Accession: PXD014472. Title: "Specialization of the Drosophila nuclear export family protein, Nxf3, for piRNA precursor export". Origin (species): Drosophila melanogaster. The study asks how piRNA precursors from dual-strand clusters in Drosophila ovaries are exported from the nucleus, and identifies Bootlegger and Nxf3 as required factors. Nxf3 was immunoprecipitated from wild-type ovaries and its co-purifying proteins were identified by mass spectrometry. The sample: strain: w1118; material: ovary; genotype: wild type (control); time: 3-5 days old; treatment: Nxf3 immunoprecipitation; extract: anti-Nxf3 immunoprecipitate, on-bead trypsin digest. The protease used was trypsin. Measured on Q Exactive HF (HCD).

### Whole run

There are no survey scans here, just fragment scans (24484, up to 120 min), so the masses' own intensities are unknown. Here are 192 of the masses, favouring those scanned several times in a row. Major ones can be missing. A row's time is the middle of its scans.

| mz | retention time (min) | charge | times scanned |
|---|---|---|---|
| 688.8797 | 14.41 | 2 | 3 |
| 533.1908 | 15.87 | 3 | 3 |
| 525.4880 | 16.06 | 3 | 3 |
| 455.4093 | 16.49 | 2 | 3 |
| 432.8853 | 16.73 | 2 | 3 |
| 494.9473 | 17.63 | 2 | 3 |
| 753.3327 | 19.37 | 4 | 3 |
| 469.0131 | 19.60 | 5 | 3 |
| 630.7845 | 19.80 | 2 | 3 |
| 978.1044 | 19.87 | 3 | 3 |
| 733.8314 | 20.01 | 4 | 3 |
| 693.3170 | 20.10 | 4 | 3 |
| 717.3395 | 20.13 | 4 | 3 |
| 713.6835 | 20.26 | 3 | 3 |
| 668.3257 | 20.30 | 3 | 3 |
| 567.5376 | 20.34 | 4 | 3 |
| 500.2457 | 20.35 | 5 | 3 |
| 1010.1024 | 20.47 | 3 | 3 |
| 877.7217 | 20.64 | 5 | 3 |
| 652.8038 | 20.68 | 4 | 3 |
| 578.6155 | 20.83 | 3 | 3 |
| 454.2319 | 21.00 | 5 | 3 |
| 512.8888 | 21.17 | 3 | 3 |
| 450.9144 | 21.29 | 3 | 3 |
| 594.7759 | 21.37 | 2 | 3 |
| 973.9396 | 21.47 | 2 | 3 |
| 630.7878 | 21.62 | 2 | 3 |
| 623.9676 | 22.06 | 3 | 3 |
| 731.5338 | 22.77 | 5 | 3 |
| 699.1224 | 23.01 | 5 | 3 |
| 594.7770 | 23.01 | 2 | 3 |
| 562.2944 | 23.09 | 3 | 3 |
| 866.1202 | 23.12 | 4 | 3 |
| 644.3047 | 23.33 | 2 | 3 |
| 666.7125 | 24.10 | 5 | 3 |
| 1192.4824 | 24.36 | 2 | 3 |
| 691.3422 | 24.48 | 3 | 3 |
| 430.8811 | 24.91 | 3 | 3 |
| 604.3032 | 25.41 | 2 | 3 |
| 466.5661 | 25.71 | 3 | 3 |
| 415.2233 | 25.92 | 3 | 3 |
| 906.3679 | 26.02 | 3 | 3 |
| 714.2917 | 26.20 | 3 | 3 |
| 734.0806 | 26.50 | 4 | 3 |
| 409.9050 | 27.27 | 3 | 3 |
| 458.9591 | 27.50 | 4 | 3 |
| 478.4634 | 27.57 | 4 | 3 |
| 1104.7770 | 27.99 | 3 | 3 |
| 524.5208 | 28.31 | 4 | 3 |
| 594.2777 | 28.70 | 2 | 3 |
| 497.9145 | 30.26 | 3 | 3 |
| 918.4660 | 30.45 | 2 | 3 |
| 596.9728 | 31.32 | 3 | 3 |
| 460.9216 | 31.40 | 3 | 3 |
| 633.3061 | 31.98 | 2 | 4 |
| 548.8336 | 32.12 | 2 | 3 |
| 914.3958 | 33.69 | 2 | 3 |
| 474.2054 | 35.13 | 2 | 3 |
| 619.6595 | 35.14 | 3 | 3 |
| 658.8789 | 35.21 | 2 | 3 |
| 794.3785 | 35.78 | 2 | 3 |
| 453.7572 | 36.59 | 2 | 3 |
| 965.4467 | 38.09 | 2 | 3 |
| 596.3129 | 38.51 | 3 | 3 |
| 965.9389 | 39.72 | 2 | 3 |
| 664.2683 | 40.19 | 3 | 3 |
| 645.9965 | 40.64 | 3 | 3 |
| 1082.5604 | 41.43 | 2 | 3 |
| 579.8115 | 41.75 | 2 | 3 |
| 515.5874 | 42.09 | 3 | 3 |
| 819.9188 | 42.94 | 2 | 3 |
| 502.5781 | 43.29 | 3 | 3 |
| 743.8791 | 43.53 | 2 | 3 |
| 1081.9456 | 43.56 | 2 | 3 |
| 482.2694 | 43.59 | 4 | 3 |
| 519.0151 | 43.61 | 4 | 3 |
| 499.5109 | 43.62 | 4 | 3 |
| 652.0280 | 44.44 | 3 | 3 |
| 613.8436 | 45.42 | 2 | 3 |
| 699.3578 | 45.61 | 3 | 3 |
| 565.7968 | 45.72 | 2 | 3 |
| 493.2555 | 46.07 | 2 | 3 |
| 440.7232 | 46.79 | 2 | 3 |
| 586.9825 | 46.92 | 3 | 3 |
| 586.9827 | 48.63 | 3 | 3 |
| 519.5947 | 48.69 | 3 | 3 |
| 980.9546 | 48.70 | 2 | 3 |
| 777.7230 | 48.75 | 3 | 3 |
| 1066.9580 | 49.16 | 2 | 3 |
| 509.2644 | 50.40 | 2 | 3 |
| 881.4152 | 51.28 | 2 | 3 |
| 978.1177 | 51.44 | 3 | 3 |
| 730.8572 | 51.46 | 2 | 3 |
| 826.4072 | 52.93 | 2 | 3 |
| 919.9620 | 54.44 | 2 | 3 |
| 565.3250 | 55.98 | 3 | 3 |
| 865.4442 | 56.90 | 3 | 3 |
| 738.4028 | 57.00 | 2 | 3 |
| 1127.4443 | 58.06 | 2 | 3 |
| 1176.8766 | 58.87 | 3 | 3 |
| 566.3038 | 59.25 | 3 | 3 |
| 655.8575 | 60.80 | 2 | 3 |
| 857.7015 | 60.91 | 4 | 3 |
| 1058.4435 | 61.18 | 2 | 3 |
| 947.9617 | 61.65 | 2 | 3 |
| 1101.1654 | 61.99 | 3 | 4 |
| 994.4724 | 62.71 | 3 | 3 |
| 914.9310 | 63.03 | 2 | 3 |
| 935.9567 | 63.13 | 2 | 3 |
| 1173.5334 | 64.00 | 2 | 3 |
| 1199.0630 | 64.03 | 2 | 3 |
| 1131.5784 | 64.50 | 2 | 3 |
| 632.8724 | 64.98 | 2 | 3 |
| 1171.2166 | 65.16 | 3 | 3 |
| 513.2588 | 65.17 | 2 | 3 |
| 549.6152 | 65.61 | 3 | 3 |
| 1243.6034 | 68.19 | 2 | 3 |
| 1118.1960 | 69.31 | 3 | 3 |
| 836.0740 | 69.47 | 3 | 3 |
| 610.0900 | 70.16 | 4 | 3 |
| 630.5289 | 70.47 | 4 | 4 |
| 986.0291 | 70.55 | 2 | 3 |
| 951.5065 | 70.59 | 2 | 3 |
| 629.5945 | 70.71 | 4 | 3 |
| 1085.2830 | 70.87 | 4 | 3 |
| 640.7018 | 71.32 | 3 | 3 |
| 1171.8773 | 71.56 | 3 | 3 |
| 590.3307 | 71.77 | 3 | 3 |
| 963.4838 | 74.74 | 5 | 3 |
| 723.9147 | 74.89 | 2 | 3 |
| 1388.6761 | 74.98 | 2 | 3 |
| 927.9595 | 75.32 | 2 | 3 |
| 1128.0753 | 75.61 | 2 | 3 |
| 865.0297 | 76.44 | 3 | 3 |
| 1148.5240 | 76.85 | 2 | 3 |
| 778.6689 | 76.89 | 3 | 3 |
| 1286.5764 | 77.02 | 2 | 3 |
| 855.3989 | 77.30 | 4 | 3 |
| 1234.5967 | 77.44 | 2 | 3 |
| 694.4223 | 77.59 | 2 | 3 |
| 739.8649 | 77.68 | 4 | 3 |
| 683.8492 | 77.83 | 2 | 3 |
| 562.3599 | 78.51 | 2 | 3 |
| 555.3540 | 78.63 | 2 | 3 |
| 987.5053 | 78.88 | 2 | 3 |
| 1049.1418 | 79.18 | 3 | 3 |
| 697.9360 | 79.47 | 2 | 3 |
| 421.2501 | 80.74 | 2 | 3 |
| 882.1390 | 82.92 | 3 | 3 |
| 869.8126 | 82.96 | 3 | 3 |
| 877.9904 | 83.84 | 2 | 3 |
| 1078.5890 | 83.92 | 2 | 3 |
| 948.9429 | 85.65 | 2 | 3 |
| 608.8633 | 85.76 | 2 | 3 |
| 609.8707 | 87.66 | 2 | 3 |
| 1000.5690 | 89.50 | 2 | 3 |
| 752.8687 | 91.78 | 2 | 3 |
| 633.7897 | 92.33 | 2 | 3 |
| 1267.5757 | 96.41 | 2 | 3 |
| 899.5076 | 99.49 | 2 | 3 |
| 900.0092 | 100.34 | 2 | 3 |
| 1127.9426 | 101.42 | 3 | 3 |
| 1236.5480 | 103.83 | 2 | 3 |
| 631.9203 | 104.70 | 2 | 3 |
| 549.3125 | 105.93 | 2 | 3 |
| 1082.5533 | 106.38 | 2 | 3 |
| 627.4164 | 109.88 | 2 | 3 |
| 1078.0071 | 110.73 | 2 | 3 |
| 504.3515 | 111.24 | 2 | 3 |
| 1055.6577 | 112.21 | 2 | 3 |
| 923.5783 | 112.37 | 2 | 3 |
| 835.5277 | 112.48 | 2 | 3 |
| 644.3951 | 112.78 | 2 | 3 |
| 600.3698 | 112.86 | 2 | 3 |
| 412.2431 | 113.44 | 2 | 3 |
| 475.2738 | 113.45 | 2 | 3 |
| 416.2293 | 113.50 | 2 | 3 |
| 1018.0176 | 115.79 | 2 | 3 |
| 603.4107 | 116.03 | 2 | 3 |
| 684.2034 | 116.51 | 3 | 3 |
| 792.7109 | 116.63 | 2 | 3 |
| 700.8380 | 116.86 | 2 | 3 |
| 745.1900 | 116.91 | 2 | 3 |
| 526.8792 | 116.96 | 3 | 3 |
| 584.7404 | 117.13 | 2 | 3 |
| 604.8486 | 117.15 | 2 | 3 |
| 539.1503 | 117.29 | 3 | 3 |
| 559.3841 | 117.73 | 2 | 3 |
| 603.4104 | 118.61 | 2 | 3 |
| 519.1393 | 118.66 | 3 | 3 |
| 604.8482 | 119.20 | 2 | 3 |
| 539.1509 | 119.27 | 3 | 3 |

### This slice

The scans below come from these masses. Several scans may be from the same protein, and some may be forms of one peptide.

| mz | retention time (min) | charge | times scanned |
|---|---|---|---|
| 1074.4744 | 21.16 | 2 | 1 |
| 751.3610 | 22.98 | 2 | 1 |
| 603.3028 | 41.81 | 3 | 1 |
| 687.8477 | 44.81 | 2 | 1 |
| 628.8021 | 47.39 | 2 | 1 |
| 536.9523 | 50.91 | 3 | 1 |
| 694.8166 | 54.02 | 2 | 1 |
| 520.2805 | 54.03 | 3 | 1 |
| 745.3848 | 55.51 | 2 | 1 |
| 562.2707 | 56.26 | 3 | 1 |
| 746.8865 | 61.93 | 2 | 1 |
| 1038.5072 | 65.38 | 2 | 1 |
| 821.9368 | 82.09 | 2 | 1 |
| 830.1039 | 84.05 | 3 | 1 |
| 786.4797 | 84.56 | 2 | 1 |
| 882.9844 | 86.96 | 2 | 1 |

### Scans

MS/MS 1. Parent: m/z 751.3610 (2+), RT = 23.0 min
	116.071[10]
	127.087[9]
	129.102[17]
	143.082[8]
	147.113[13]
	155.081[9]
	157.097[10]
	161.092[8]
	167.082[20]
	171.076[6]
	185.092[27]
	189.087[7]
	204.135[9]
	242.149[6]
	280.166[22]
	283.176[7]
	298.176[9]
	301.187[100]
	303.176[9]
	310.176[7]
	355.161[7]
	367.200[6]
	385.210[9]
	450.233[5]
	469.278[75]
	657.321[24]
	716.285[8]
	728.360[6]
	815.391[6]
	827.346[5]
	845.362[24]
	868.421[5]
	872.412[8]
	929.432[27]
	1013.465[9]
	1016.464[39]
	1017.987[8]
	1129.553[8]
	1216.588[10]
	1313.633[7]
First choice: STPSLSGGSGSDPAPGK [99%]
Source protein: RH49436p (msi, Q8MS04)
Ion assignments: y1+ = 147.113, y2+ = 204.135, y3+ = 301.187, y5+ = 469.278, y8+ = 728.360, y9+ = 815.391, y10+ = 872.412, y11+ = 929.432, y12+ = 1016.464, y13+ = 1129.553, y14+ = 1216.588, y15+ = 1313.633, y15++ = 657.321, b2+ = 189.087, y1-H2O+ = 129.102, y3-H2O+ = 283.176, b2-H2O+ = 171.076, b4-H2O+ = 355.161, a2+ = 161.092, int PG-CO = 127.087, int PG = 155.081, int PS-CO = 157.097, int PS-H2O = 167.082, int PS = 185.092, int PSL-H2O = 280.166, int PSL = 298.176, int PSLS = 385.210

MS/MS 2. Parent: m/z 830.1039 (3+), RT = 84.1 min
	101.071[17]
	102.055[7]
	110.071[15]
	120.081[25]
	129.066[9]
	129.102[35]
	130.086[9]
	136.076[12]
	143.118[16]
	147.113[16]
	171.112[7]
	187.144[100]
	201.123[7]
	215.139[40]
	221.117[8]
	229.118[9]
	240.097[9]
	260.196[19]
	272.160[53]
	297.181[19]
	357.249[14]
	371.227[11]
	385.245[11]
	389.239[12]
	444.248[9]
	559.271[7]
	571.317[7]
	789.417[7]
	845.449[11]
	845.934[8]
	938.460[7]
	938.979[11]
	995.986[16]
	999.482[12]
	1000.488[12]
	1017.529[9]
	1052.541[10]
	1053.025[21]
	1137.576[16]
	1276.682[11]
First choice: TLGLLDADGNEIMKDISDVVEIK [99%]
Source protein: GEO12024p1 (Dmel\CG15019, Q9VZC8)
Ion assignments: y1+ = 147.113, y2+ = 260.196, y3+ = 389.239, y11+ = 1276.682, y18++ = 995.986, y21++ = 1137.576, b2+ = 215.139, b3+ = 272.160, b4+ = 385.245, y1-H2O+ = 129.102, y1-NH3+ = 130.086, y3-H2O+ = 371.227, a2+ = 187.144, a4+ = 357.249, int LG-CO = 143.118, int LG = 171.112, int IS = 201.123, int LD = 229.118, int KDIS = 444.248, imm E = 102.055

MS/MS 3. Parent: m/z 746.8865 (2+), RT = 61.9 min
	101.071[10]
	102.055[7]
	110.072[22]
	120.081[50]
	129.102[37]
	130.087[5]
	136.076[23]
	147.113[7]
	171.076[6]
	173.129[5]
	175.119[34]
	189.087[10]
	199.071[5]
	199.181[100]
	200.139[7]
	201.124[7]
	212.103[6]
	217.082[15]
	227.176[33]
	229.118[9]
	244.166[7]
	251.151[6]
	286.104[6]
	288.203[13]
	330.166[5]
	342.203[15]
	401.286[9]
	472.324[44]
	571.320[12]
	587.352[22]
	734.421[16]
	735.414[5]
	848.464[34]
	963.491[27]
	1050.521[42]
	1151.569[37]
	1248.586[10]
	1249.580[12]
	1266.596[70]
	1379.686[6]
First choice: LLDTSDNFDALLR [99%]
Source protein: IP19154p (CG4009-RA, B5RJI8)
Ion assignments: y1+ = 175.119, y2+ = 288.203, y3+ = 401.286, y4+ = 472.324, y5+ = 587.352, y6+ = 734.421, y7+ = 848.464, y8+ = 963.491, y9+ = 1050.521, y10+ = 1151.569, y11+ = 1266.596, y12+ = 1379.686, b2+ = 227.176, b3+ = 342.203, y11-H2O+ = 1248.586, y11-NH3+ = 1249.580, a2+ = 199.181, int TS-H2O = 171.076, int TS = 189.087, int DT-H2O = 199.071, int LD-CO = 201.124, int DT = 217.082, int LD = 229.118, int LDT = 330.166, imm F = 120.081

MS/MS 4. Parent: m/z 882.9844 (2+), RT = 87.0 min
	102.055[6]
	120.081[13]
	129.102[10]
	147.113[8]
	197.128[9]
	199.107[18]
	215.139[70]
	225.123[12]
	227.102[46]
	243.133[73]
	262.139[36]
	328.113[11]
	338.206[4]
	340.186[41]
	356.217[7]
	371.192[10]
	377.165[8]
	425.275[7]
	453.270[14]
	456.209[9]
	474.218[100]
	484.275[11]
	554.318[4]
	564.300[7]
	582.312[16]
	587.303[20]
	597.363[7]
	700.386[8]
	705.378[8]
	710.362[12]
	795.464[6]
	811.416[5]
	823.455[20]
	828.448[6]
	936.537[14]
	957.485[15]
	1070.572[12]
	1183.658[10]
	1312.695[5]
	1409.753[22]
First choice: ELLPELLEQLLPDDK [99%]
Source protein: Serine/threonine-protein phosphatase 2A activator (Ptpa, Q9VQQ0)
Ion assignments: y1+ = 147.113, y2+ = 262.139, y3+ = 377.165, y4+ = 474.218, y5+ = 587.303, y6+ = 700.386, y7+ = 828.448, y8+ = 957.485, y9+ = 1070.572, y10+ = 1183.658, y11+ = 1312.695, y12+ = 1409.753, y12++ = 705.378, b2+ = 243.133, b3+ = 356.217, b4+ = 453.270, b5+ = 582.312, y1-H2O+ = 129.102, y4-H2O+ = 456.209, y7-NH3+ = 811.416, b2-H2O+ = 225.123, b3-H2O+ = 338.206, b5-H2O+ = 564.300, a1+ = 102.055, a2+ = 215.139, a4+ = 425.275, a5+ = 554.318, int PE-CO = 199.107, int PE = 227.102, int PDD = 328.113, int LPE = 340.186, int LEQ = 371.192, int LLEQ = 484.275

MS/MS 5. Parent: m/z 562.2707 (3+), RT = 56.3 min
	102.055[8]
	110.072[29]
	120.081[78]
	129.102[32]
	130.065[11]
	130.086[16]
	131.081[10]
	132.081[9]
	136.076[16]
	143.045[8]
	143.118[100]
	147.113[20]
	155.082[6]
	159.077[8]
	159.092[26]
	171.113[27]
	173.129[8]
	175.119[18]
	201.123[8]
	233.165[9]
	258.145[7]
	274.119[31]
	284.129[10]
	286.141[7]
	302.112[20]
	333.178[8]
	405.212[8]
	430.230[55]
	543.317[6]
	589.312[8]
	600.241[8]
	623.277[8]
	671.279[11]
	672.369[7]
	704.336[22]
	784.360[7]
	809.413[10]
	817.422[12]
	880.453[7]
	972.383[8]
First choice: AVDWADFAHEIPGEK [99%]
Source protein: IP19154p (CG4009-RA, B5RJI8)
Ion assignments: y1+ = 147.113, y3+ = 333.178, y4+ = 430.230, y5+ = 543.317, y7+ = 809.413, y7++ = 405.212, y8+ = 880.453, b2+ = 171.113, b3+ = 286.141, y1-H2O+ = 129.102, y1-NH3+ = 130.086, a2+ = 143.118, a3+ = 258.145, int PG = 155.082, int DW-CO = 274.119, int DW = 302.112, imm E = 102.055, imm H = 110.072, imm F = 120.081, imm W = 159.092

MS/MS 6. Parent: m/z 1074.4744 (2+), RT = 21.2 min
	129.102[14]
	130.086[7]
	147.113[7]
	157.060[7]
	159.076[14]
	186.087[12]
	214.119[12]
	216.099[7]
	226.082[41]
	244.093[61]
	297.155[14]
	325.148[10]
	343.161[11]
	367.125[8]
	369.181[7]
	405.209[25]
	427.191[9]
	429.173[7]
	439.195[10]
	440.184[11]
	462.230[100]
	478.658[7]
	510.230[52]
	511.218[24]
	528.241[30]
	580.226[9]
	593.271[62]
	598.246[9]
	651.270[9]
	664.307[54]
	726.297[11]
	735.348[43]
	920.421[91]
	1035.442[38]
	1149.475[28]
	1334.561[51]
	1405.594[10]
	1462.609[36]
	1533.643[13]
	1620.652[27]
First choice: ENVNASAGAGQNN[Deamidated]GQAAMGGSNK [98%]
Source protein: RH49436p (msi, Q8MS04)
Ion assignments: y1+ = 147.113, y4+ = 405.209, y5+ = 462.230, y6+ = 593.271, y7+ = 664.307, y8+ = 735.348, y10+ = 920.421, y11+ = 1035.442, y12+ = 1149.475, y14+ = 1334.561, y15+ = 1405.594, y16+ = 1462.609, y17+ = 1533.643, b2+ = 244.093, b3+ = 343.161, b5+ = 528.241, y1-H2O+ = 129.102, y1-NH3+ = 130.086, b2-H2O+ = 226.082, b3-H2O+ = 325.148, b4-H2O+ = 439.195, b4-NH3+ = 440.184, b5-H2O+ = 510.230, b5-NH3+ = 511.218, b6-NH3+ = 598.246, b8-NH3+ = 726.297, a2+ = 216.099, int AS = 159.076, int NA = 186.087, int NV = 214.119

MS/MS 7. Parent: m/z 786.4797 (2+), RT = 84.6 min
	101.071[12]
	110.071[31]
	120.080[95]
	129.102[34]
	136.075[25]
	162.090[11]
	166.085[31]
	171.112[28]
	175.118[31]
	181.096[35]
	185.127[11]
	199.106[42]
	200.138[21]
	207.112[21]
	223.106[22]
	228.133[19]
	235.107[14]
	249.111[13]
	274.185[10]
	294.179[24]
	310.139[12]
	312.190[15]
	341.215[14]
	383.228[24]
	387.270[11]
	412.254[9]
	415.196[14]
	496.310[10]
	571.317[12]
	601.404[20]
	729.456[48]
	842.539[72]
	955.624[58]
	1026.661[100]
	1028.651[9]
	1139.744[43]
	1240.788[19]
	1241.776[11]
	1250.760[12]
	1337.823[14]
First choice: FSPTIALLQTLLVR [99%]
Source protein: IP19154p (CG4009-RA, B5RJI8)
Ion assignments: y1+ = 175.118, y2+ = 274.185, y3+ = 387.270, y5+ = 601.404, y6+ = 729.456, y7+ = 842.539, y8+ = 955.624, y9+ = 1026.661, y10+ = 1139.744, y11+ = 1240.788, b2+ = 235.107, b4-H2O+ = 415.196, a2+ = 207.112, int PT-CO = 171.112, int PT-H2O = 181.096, int IA = 185.127, int PT = 199.106, int PTI-H2O = 294.179, int PTI = 312.190, int PTIA = 383.228, int PTIAL = 496.310, imm Q = 101.071, imm F = 120.080

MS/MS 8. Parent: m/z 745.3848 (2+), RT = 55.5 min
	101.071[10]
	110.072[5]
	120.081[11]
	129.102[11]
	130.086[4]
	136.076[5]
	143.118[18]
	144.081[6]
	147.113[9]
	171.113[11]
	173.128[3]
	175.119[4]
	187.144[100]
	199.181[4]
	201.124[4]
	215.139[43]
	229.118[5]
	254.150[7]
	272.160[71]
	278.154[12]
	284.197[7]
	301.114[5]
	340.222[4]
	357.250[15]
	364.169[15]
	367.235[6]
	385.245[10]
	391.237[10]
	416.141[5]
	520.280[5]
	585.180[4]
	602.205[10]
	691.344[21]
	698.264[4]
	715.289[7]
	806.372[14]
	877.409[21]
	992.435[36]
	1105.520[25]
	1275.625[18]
Relative to scan 2, this peptide measures about 998.53 Da lighter. Recurring here: scan 2's b2+, b3+, b4+ and y1+. Shifted by that mass: that scan's y11+ to 278.154 (y2+ here).
First choice: TLGLLDADGNEIMK [99%]
Source protein: GEO12024p1 (Dmel\CG15019, Q9VZC8)
Ion assignments: y1+ = 147.113, y2+ = 278.154, y3+ = 391.237, y4+ = 520.280, y6+ = 691.344, y7+ = 806.372, y8+ = 877.409, y9+ = 992.435, y10+ = 1105.520, y12+ = 1275.625, b2+ = 215.139, b3+ = 272.160, b4+ = 385.245, y1-H2O+ = 129.102, y1-NH3+ = 130.086, b3-H2O+ = 254.150, b4-H2O+ = 367.235, a2+ = 187.144, a4+ = 357.250, int LG-CO = 143.118, int LG = 171.113, int LD-CO = 201.124, int LD = 229.118, int LGL = 284.197, int GNE = 301.114, int DGNE = 416.141

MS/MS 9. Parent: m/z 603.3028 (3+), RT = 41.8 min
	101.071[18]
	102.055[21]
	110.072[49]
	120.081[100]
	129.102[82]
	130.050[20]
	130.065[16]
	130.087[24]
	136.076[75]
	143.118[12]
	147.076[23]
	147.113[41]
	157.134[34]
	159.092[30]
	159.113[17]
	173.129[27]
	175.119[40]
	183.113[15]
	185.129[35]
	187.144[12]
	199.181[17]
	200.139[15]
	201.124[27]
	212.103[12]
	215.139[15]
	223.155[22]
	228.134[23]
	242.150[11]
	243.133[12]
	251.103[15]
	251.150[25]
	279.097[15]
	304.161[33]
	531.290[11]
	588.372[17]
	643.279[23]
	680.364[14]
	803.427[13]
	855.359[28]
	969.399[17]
First choice: LAEN[Deamidated]LALINPDHSDER [45%]; alternatively LAENLALINPDHSDER with an M+1 precursor [35%]
Source protein: IP19154p (CG4009-RA, B5RJI8), if the peptide is right
Ion assignments, taking the likeliest candidate: y1+ = 175.119, y2+ = 304.161, y5+ = 643.279, y7+ = 855.359, y8+ = 969.399, b2+ = 185.129, a2+ = 157.134, imm E = 102.055, imm H = 110.072

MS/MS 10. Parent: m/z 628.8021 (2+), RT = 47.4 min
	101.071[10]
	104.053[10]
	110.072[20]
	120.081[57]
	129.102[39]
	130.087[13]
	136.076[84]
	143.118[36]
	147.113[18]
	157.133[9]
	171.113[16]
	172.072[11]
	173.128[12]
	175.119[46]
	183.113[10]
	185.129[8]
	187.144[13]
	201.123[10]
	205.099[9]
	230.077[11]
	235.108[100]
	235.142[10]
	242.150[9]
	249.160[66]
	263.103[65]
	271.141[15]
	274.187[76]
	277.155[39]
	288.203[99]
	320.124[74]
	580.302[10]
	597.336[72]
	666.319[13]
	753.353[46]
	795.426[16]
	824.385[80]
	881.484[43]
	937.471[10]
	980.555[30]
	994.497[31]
First choice: DFGLASYNDVR [99%]
Source protein: IP19154p (CG4009-RA, B5RJI8)
Ion assignments: y1+ = 175.119, y2+ = 274.187, y5+ = 666.319, y6+ = 753.353, y7+ = 824.385, y8+ = 937.471, y9+ = 994.497, b2+ = 263.103, b3+ = 320.124, a2+ = 235.108, int GL-CO = 143.118, int LA-CO = 157.133, int GL = 171.113, int LA = 185.129, int FG = 205.099, int ND = 230.077, int GLA = 242.150, imm F = 120.081, imm Y = 136.076

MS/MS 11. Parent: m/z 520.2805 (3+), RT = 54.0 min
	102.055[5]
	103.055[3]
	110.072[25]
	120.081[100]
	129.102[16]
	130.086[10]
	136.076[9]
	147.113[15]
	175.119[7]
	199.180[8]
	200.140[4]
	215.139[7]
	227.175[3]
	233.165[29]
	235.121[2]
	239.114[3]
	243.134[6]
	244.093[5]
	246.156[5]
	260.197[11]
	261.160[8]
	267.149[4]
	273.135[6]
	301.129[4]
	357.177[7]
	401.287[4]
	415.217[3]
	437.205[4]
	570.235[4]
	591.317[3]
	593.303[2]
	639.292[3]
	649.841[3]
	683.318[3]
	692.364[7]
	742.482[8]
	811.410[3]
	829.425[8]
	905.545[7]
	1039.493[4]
First choice: FLIENIHTMAELK [99%]
Source protein: Ribosome biogenesis protein BRX1 homolog (CG11583, Q9VZE6)
Ion assignments: y1+ = 147.113, y2+ = 260.197, y5+ = 591.317, y6+ = 692.364, y7+ = 829.425, y7++ = 415.217, y10++ = 593.303, y11++ = 649.841, b2+ = 261.160, y1-H2O+ = 129.102, y1-NH3+ = 130.086, y7-H2O+ = 811.410, a2+ = 233.165, int LI-CO = 199.180, int IE-CO = 215.139, int LI = 227.175, int HT = 239.114, int IE = 243.134, int EN = 244.093, int IEN = 357.177, imm E = 102.055, imm H = 110.072, imm F = 120.081

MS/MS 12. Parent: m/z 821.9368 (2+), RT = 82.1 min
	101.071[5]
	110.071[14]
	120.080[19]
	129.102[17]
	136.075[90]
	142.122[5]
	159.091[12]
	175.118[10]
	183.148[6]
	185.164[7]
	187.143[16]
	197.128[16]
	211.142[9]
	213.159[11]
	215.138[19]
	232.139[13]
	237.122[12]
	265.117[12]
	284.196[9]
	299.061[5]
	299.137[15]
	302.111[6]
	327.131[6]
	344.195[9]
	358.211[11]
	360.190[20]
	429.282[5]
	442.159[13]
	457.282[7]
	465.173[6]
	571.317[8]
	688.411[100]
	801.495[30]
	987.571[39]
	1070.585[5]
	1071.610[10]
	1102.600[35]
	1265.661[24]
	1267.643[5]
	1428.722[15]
First choice: ITYYDWLPLFVGR [99%]
Source protein: IP19154p (CG4009-RA, B5RJI8)
Ion assignments: y1+ = 175.118, y2+ = 232.139, y6+ = 688.411, y7+ = 801.495, y8+ = 987.571, y9+ = 1102.600, y10+ = 1265.661, y11+ = 1428.722, b2+ = 215.138, b2-H2O+ = 197.128, b3-H2O+ = 360.190, a2+ = 187.143, int LP-CO = 183.148, int LP = 211.142, int TY-CO = 237.122, int TY = 265.117, int YY-CO = 299.137, int DW = 302.111, int YY = 327.131, int PLF = 358.211, int YYD = 442.159, int PLFV = 457.282, int YDW = 465.173, imm F = 120.080, imm Y = 136.075, imm W = 159.091

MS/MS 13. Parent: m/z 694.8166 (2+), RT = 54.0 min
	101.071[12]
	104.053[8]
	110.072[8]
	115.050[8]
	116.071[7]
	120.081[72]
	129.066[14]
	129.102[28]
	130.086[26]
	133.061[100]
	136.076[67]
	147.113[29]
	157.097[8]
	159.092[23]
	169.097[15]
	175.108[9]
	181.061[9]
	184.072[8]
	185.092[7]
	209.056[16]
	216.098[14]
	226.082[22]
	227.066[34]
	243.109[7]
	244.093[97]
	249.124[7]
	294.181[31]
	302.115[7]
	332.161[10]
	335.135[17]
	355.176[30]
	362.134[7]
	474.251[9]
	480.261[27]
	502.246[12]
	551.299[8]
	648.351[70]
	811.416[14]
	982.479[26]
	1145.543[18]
First choice: DQYGNYPAWFK [99%]
Source protein: GEO12024p1 (Dmel\CG15019, Q9VZC8)
Ion assignments: y1+ = 147.113, y2+ = 294.181, y3+ = 480.261, y4+ = 551.299, y5+ = 648.351, y6+ = 811.416, y8+ = 982.479, y9+ = 1145.543, b2+ = 244.093, y1-H2O+ = 129.102, y1-NH3+ = 130.086, b2-H2O+ = 226.082, b2-NH3+ = 227.066, a2+ = 216.098, int PA = 169.097, int YPA = 332.161, int YGN = 335.135, int PAW = 355.176, int PAWF = 502.246, imm Q = 101.071, imm F = 120.081, imm Y = 136.076, imm W = 159.092

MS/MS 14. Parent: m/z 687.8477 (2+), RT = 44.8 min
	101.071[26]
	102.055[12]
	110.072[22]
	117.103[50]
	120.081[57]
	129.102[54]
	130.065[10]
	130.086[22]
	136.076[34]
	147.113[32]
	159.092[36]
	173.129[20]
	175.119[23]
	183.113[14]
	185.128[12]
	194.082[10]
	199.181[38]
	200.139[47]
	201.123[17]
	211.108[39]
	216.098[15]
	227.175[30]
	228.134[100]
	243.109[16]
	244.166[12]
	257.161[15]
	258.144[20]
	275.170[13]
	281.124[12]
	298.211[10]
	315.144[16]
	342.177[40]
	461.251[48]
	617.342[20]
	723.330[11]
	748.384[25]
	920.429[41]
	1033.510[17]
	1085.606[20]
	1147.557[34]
First choice: VQNLGDMGVWQK [99%]
Source protein: Serine/threonine-protein phosphatase 2A activator (Ptpa, Q9VQQ0)
Ion assignments: y1+ = 147.113, y2+ = 275.170, y3+ = 461.251, y5+ = 617.342, y6+ = 748.384, y8+ = 920.429, y9+ = 1033.510, y10+ = 1147.557, b2+ = 228.134, b3+ = 342.177, y1-H2O+ = 129.102, y1-NH3+ = 130.086, y2-H2O+ = 257.161, y2-NH3+ = 258.144, b2-NH3+ = 211.108, a2+ = 200.139, int QN = 243.109, int WQ = 315.144, imm Q = 101.071, imm W = 159.092

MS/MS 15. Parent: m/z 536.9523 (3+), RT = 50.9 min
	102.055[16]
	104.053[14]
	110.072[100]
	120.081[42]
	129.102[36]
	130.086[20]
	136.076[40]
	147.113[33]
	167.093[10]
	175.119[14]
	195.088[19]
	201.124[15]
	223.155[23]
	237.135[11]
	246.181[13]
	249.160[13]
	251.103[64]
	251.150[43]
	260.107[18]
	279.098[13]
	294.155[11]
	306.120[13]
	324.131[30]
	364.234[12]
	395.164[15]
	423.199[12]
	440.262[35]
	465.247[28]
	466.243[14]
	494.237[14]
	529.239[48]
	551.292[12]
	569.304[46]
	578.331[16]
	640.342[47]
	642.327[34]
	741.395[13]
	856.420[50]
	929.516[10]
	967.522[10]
First choice: DYIHIVDLAEGHVK [99%]
Source protein: UDP-glucose 4-epimerase (Gale, Q9W0P5)
Ion assignments: y1+ = 147.113, y2+ = 246.181, y4+ = 440.262, y5+ = 569.304, y6+ = 640.342, y9+ = 967.522, b2+ = 279.098, b4+ = 529.239, b5+ = 642.327, b6+ = 741.395, b7+ = 856.420, y1-H2O+ = 129.102, y1-NH3+ = 130.086, y5-H2O+ = 551.292, a2+ = 251.103, int GH-CO = 167.093, int GH = 195.088, int IH-CO = 223.155, int HV = 237.135, int IH = 251.150, int GHV = 294.155, int EGH-H2O = 306.120, int EGH = 324.131, int IHI = 364.234, int EGHV = 423.199, int HIVD = 465.247, imm E = 102.055, imm H = 110.072, imm Y = 136.076

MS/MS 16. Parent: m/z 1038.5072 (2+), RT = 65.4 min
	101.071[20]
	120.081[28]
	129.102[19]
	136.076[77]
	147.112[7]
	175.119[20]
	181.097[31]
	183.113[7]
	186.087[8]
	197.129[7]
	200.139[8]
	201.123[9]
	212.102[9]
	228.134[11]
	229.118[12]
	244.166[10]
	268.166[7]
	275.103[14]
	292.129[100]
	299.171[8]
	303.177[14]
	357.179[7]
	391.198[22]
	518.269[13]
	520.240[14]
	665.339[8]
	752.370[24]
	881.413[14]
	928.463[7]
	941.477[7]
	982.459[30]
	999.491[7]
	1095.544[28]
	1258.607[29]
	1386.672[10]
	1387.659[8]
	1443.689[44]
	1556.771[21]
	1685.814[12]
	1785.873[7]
First choice: YQVELGQYLTESFGNATR [99%]
Source protein: Serine/threonine-protein phosphatase 2A activator (Ptpa, Q9VQQ0)
Ion assignments: y1+ = 175.119, y5+ = 518.269, y6+ = 665.339, y7+ = 752.370, y8+ = 881.413, y9+ = 982.459, y10+ = 1095.544, y11+ = 1258.607, y12+ = 1386.672, y13+ = 1443.689, y14+ = 1556.771, y15+ = 1685.814, b2+ = 292.129, b3+ = 391.198, b4+ = 520.240, b2-NH3+ = 275.103, int GQ = 186.087, int QV-CO = 200.139, int VE-CO = 201.123, int QV = 228.134, int VE = 229.118, int LGQ = 299.171, int QVE = 357.179, imm Q = 101.071, imm F = 120.081, imm Y = 136.076

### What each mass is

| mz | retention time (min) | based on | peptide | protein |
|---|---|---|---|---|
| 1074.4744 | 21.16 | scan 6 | ENVNASAGAGQNN[Deamidated]GQAAMGGSNK | msi |
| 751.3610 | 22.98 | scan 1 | STPSLSGGSGSDPAPGK | msi |
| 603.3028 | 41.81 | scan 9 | LAEN[Deamidated]LALINPDHSDER (only a guess) | IP19154p (B5RJI8), if the peptide is right |
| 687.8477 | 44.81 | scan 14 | VQNLGDMGVWQK | Ptpa |
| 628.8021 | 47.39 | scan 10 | DFGLASYNDVR | IP19154p (B5RJI8) |
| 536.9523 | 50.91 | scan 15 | DYIHIVDLAEGHVK | Gale |
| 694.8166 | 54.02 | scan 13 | DQYGNYPAWFK | GEO12024p1 (Q9VZC8) |
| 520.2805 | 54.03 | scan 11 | FLIENIHTMAELK | CG11583 |
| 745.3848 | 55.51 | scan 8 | TLGLLDADGNEIMK | GEO12024p1 (Q9VZC8) |
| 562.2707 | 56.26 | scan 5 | AVDWADFAHEIPGEK | IP19154p (B5RJI8) |
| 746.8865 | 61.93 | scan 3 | LLDTSDNFDALLR | IP19154p (B5RJI8) |
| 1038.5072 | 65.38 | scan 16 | YQVELGQYLTESFGNATR | Ptpa |
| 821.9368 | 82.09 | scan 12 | ITYYDWLPLFVGR | IP19154p (B5RJI8) |
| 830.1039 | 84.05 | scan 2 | TLGLLDADGNEIMKDISDVVEIK | GEO12024p1 (Q9VZC8) |
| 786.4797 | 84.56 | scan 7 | FSPTIALLQTLLVR | IP19154p (B5RJI8) |
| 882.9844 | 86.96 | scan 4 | ELLPELLEQLLPDDK | Ptpa |

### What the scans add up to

- Scans 1 and 6: 2 peptides of RH49436p (msi, Q8MS04). These scans cover residues 159-181 and 188-204 of its 634 residues.
- Scans 2, 8 and 13: 3 peptides of GEO12024p1 (Dmel\CG15019, Q9VZC8). These scans cover residues 33-55 and 106-116 of its 146 residues.
- Scans 3, 5, 7, 10 and 12: 5 peptides of IP19154p (CG4009-RA, B5RJI8). These scans cover residues 307-320, 356-368, 444-456, 500-510 and 518-532 of its 658 residues. Scan 9 may belong here too.
- Scans 4, 14 and 16: 3 peptides of Serine/threonine-protein phosphatase 2A activator (Ptpa, Q9VQQ0). These scans cover residues 19-30, 103-117 and 120-137 of its 398 residues.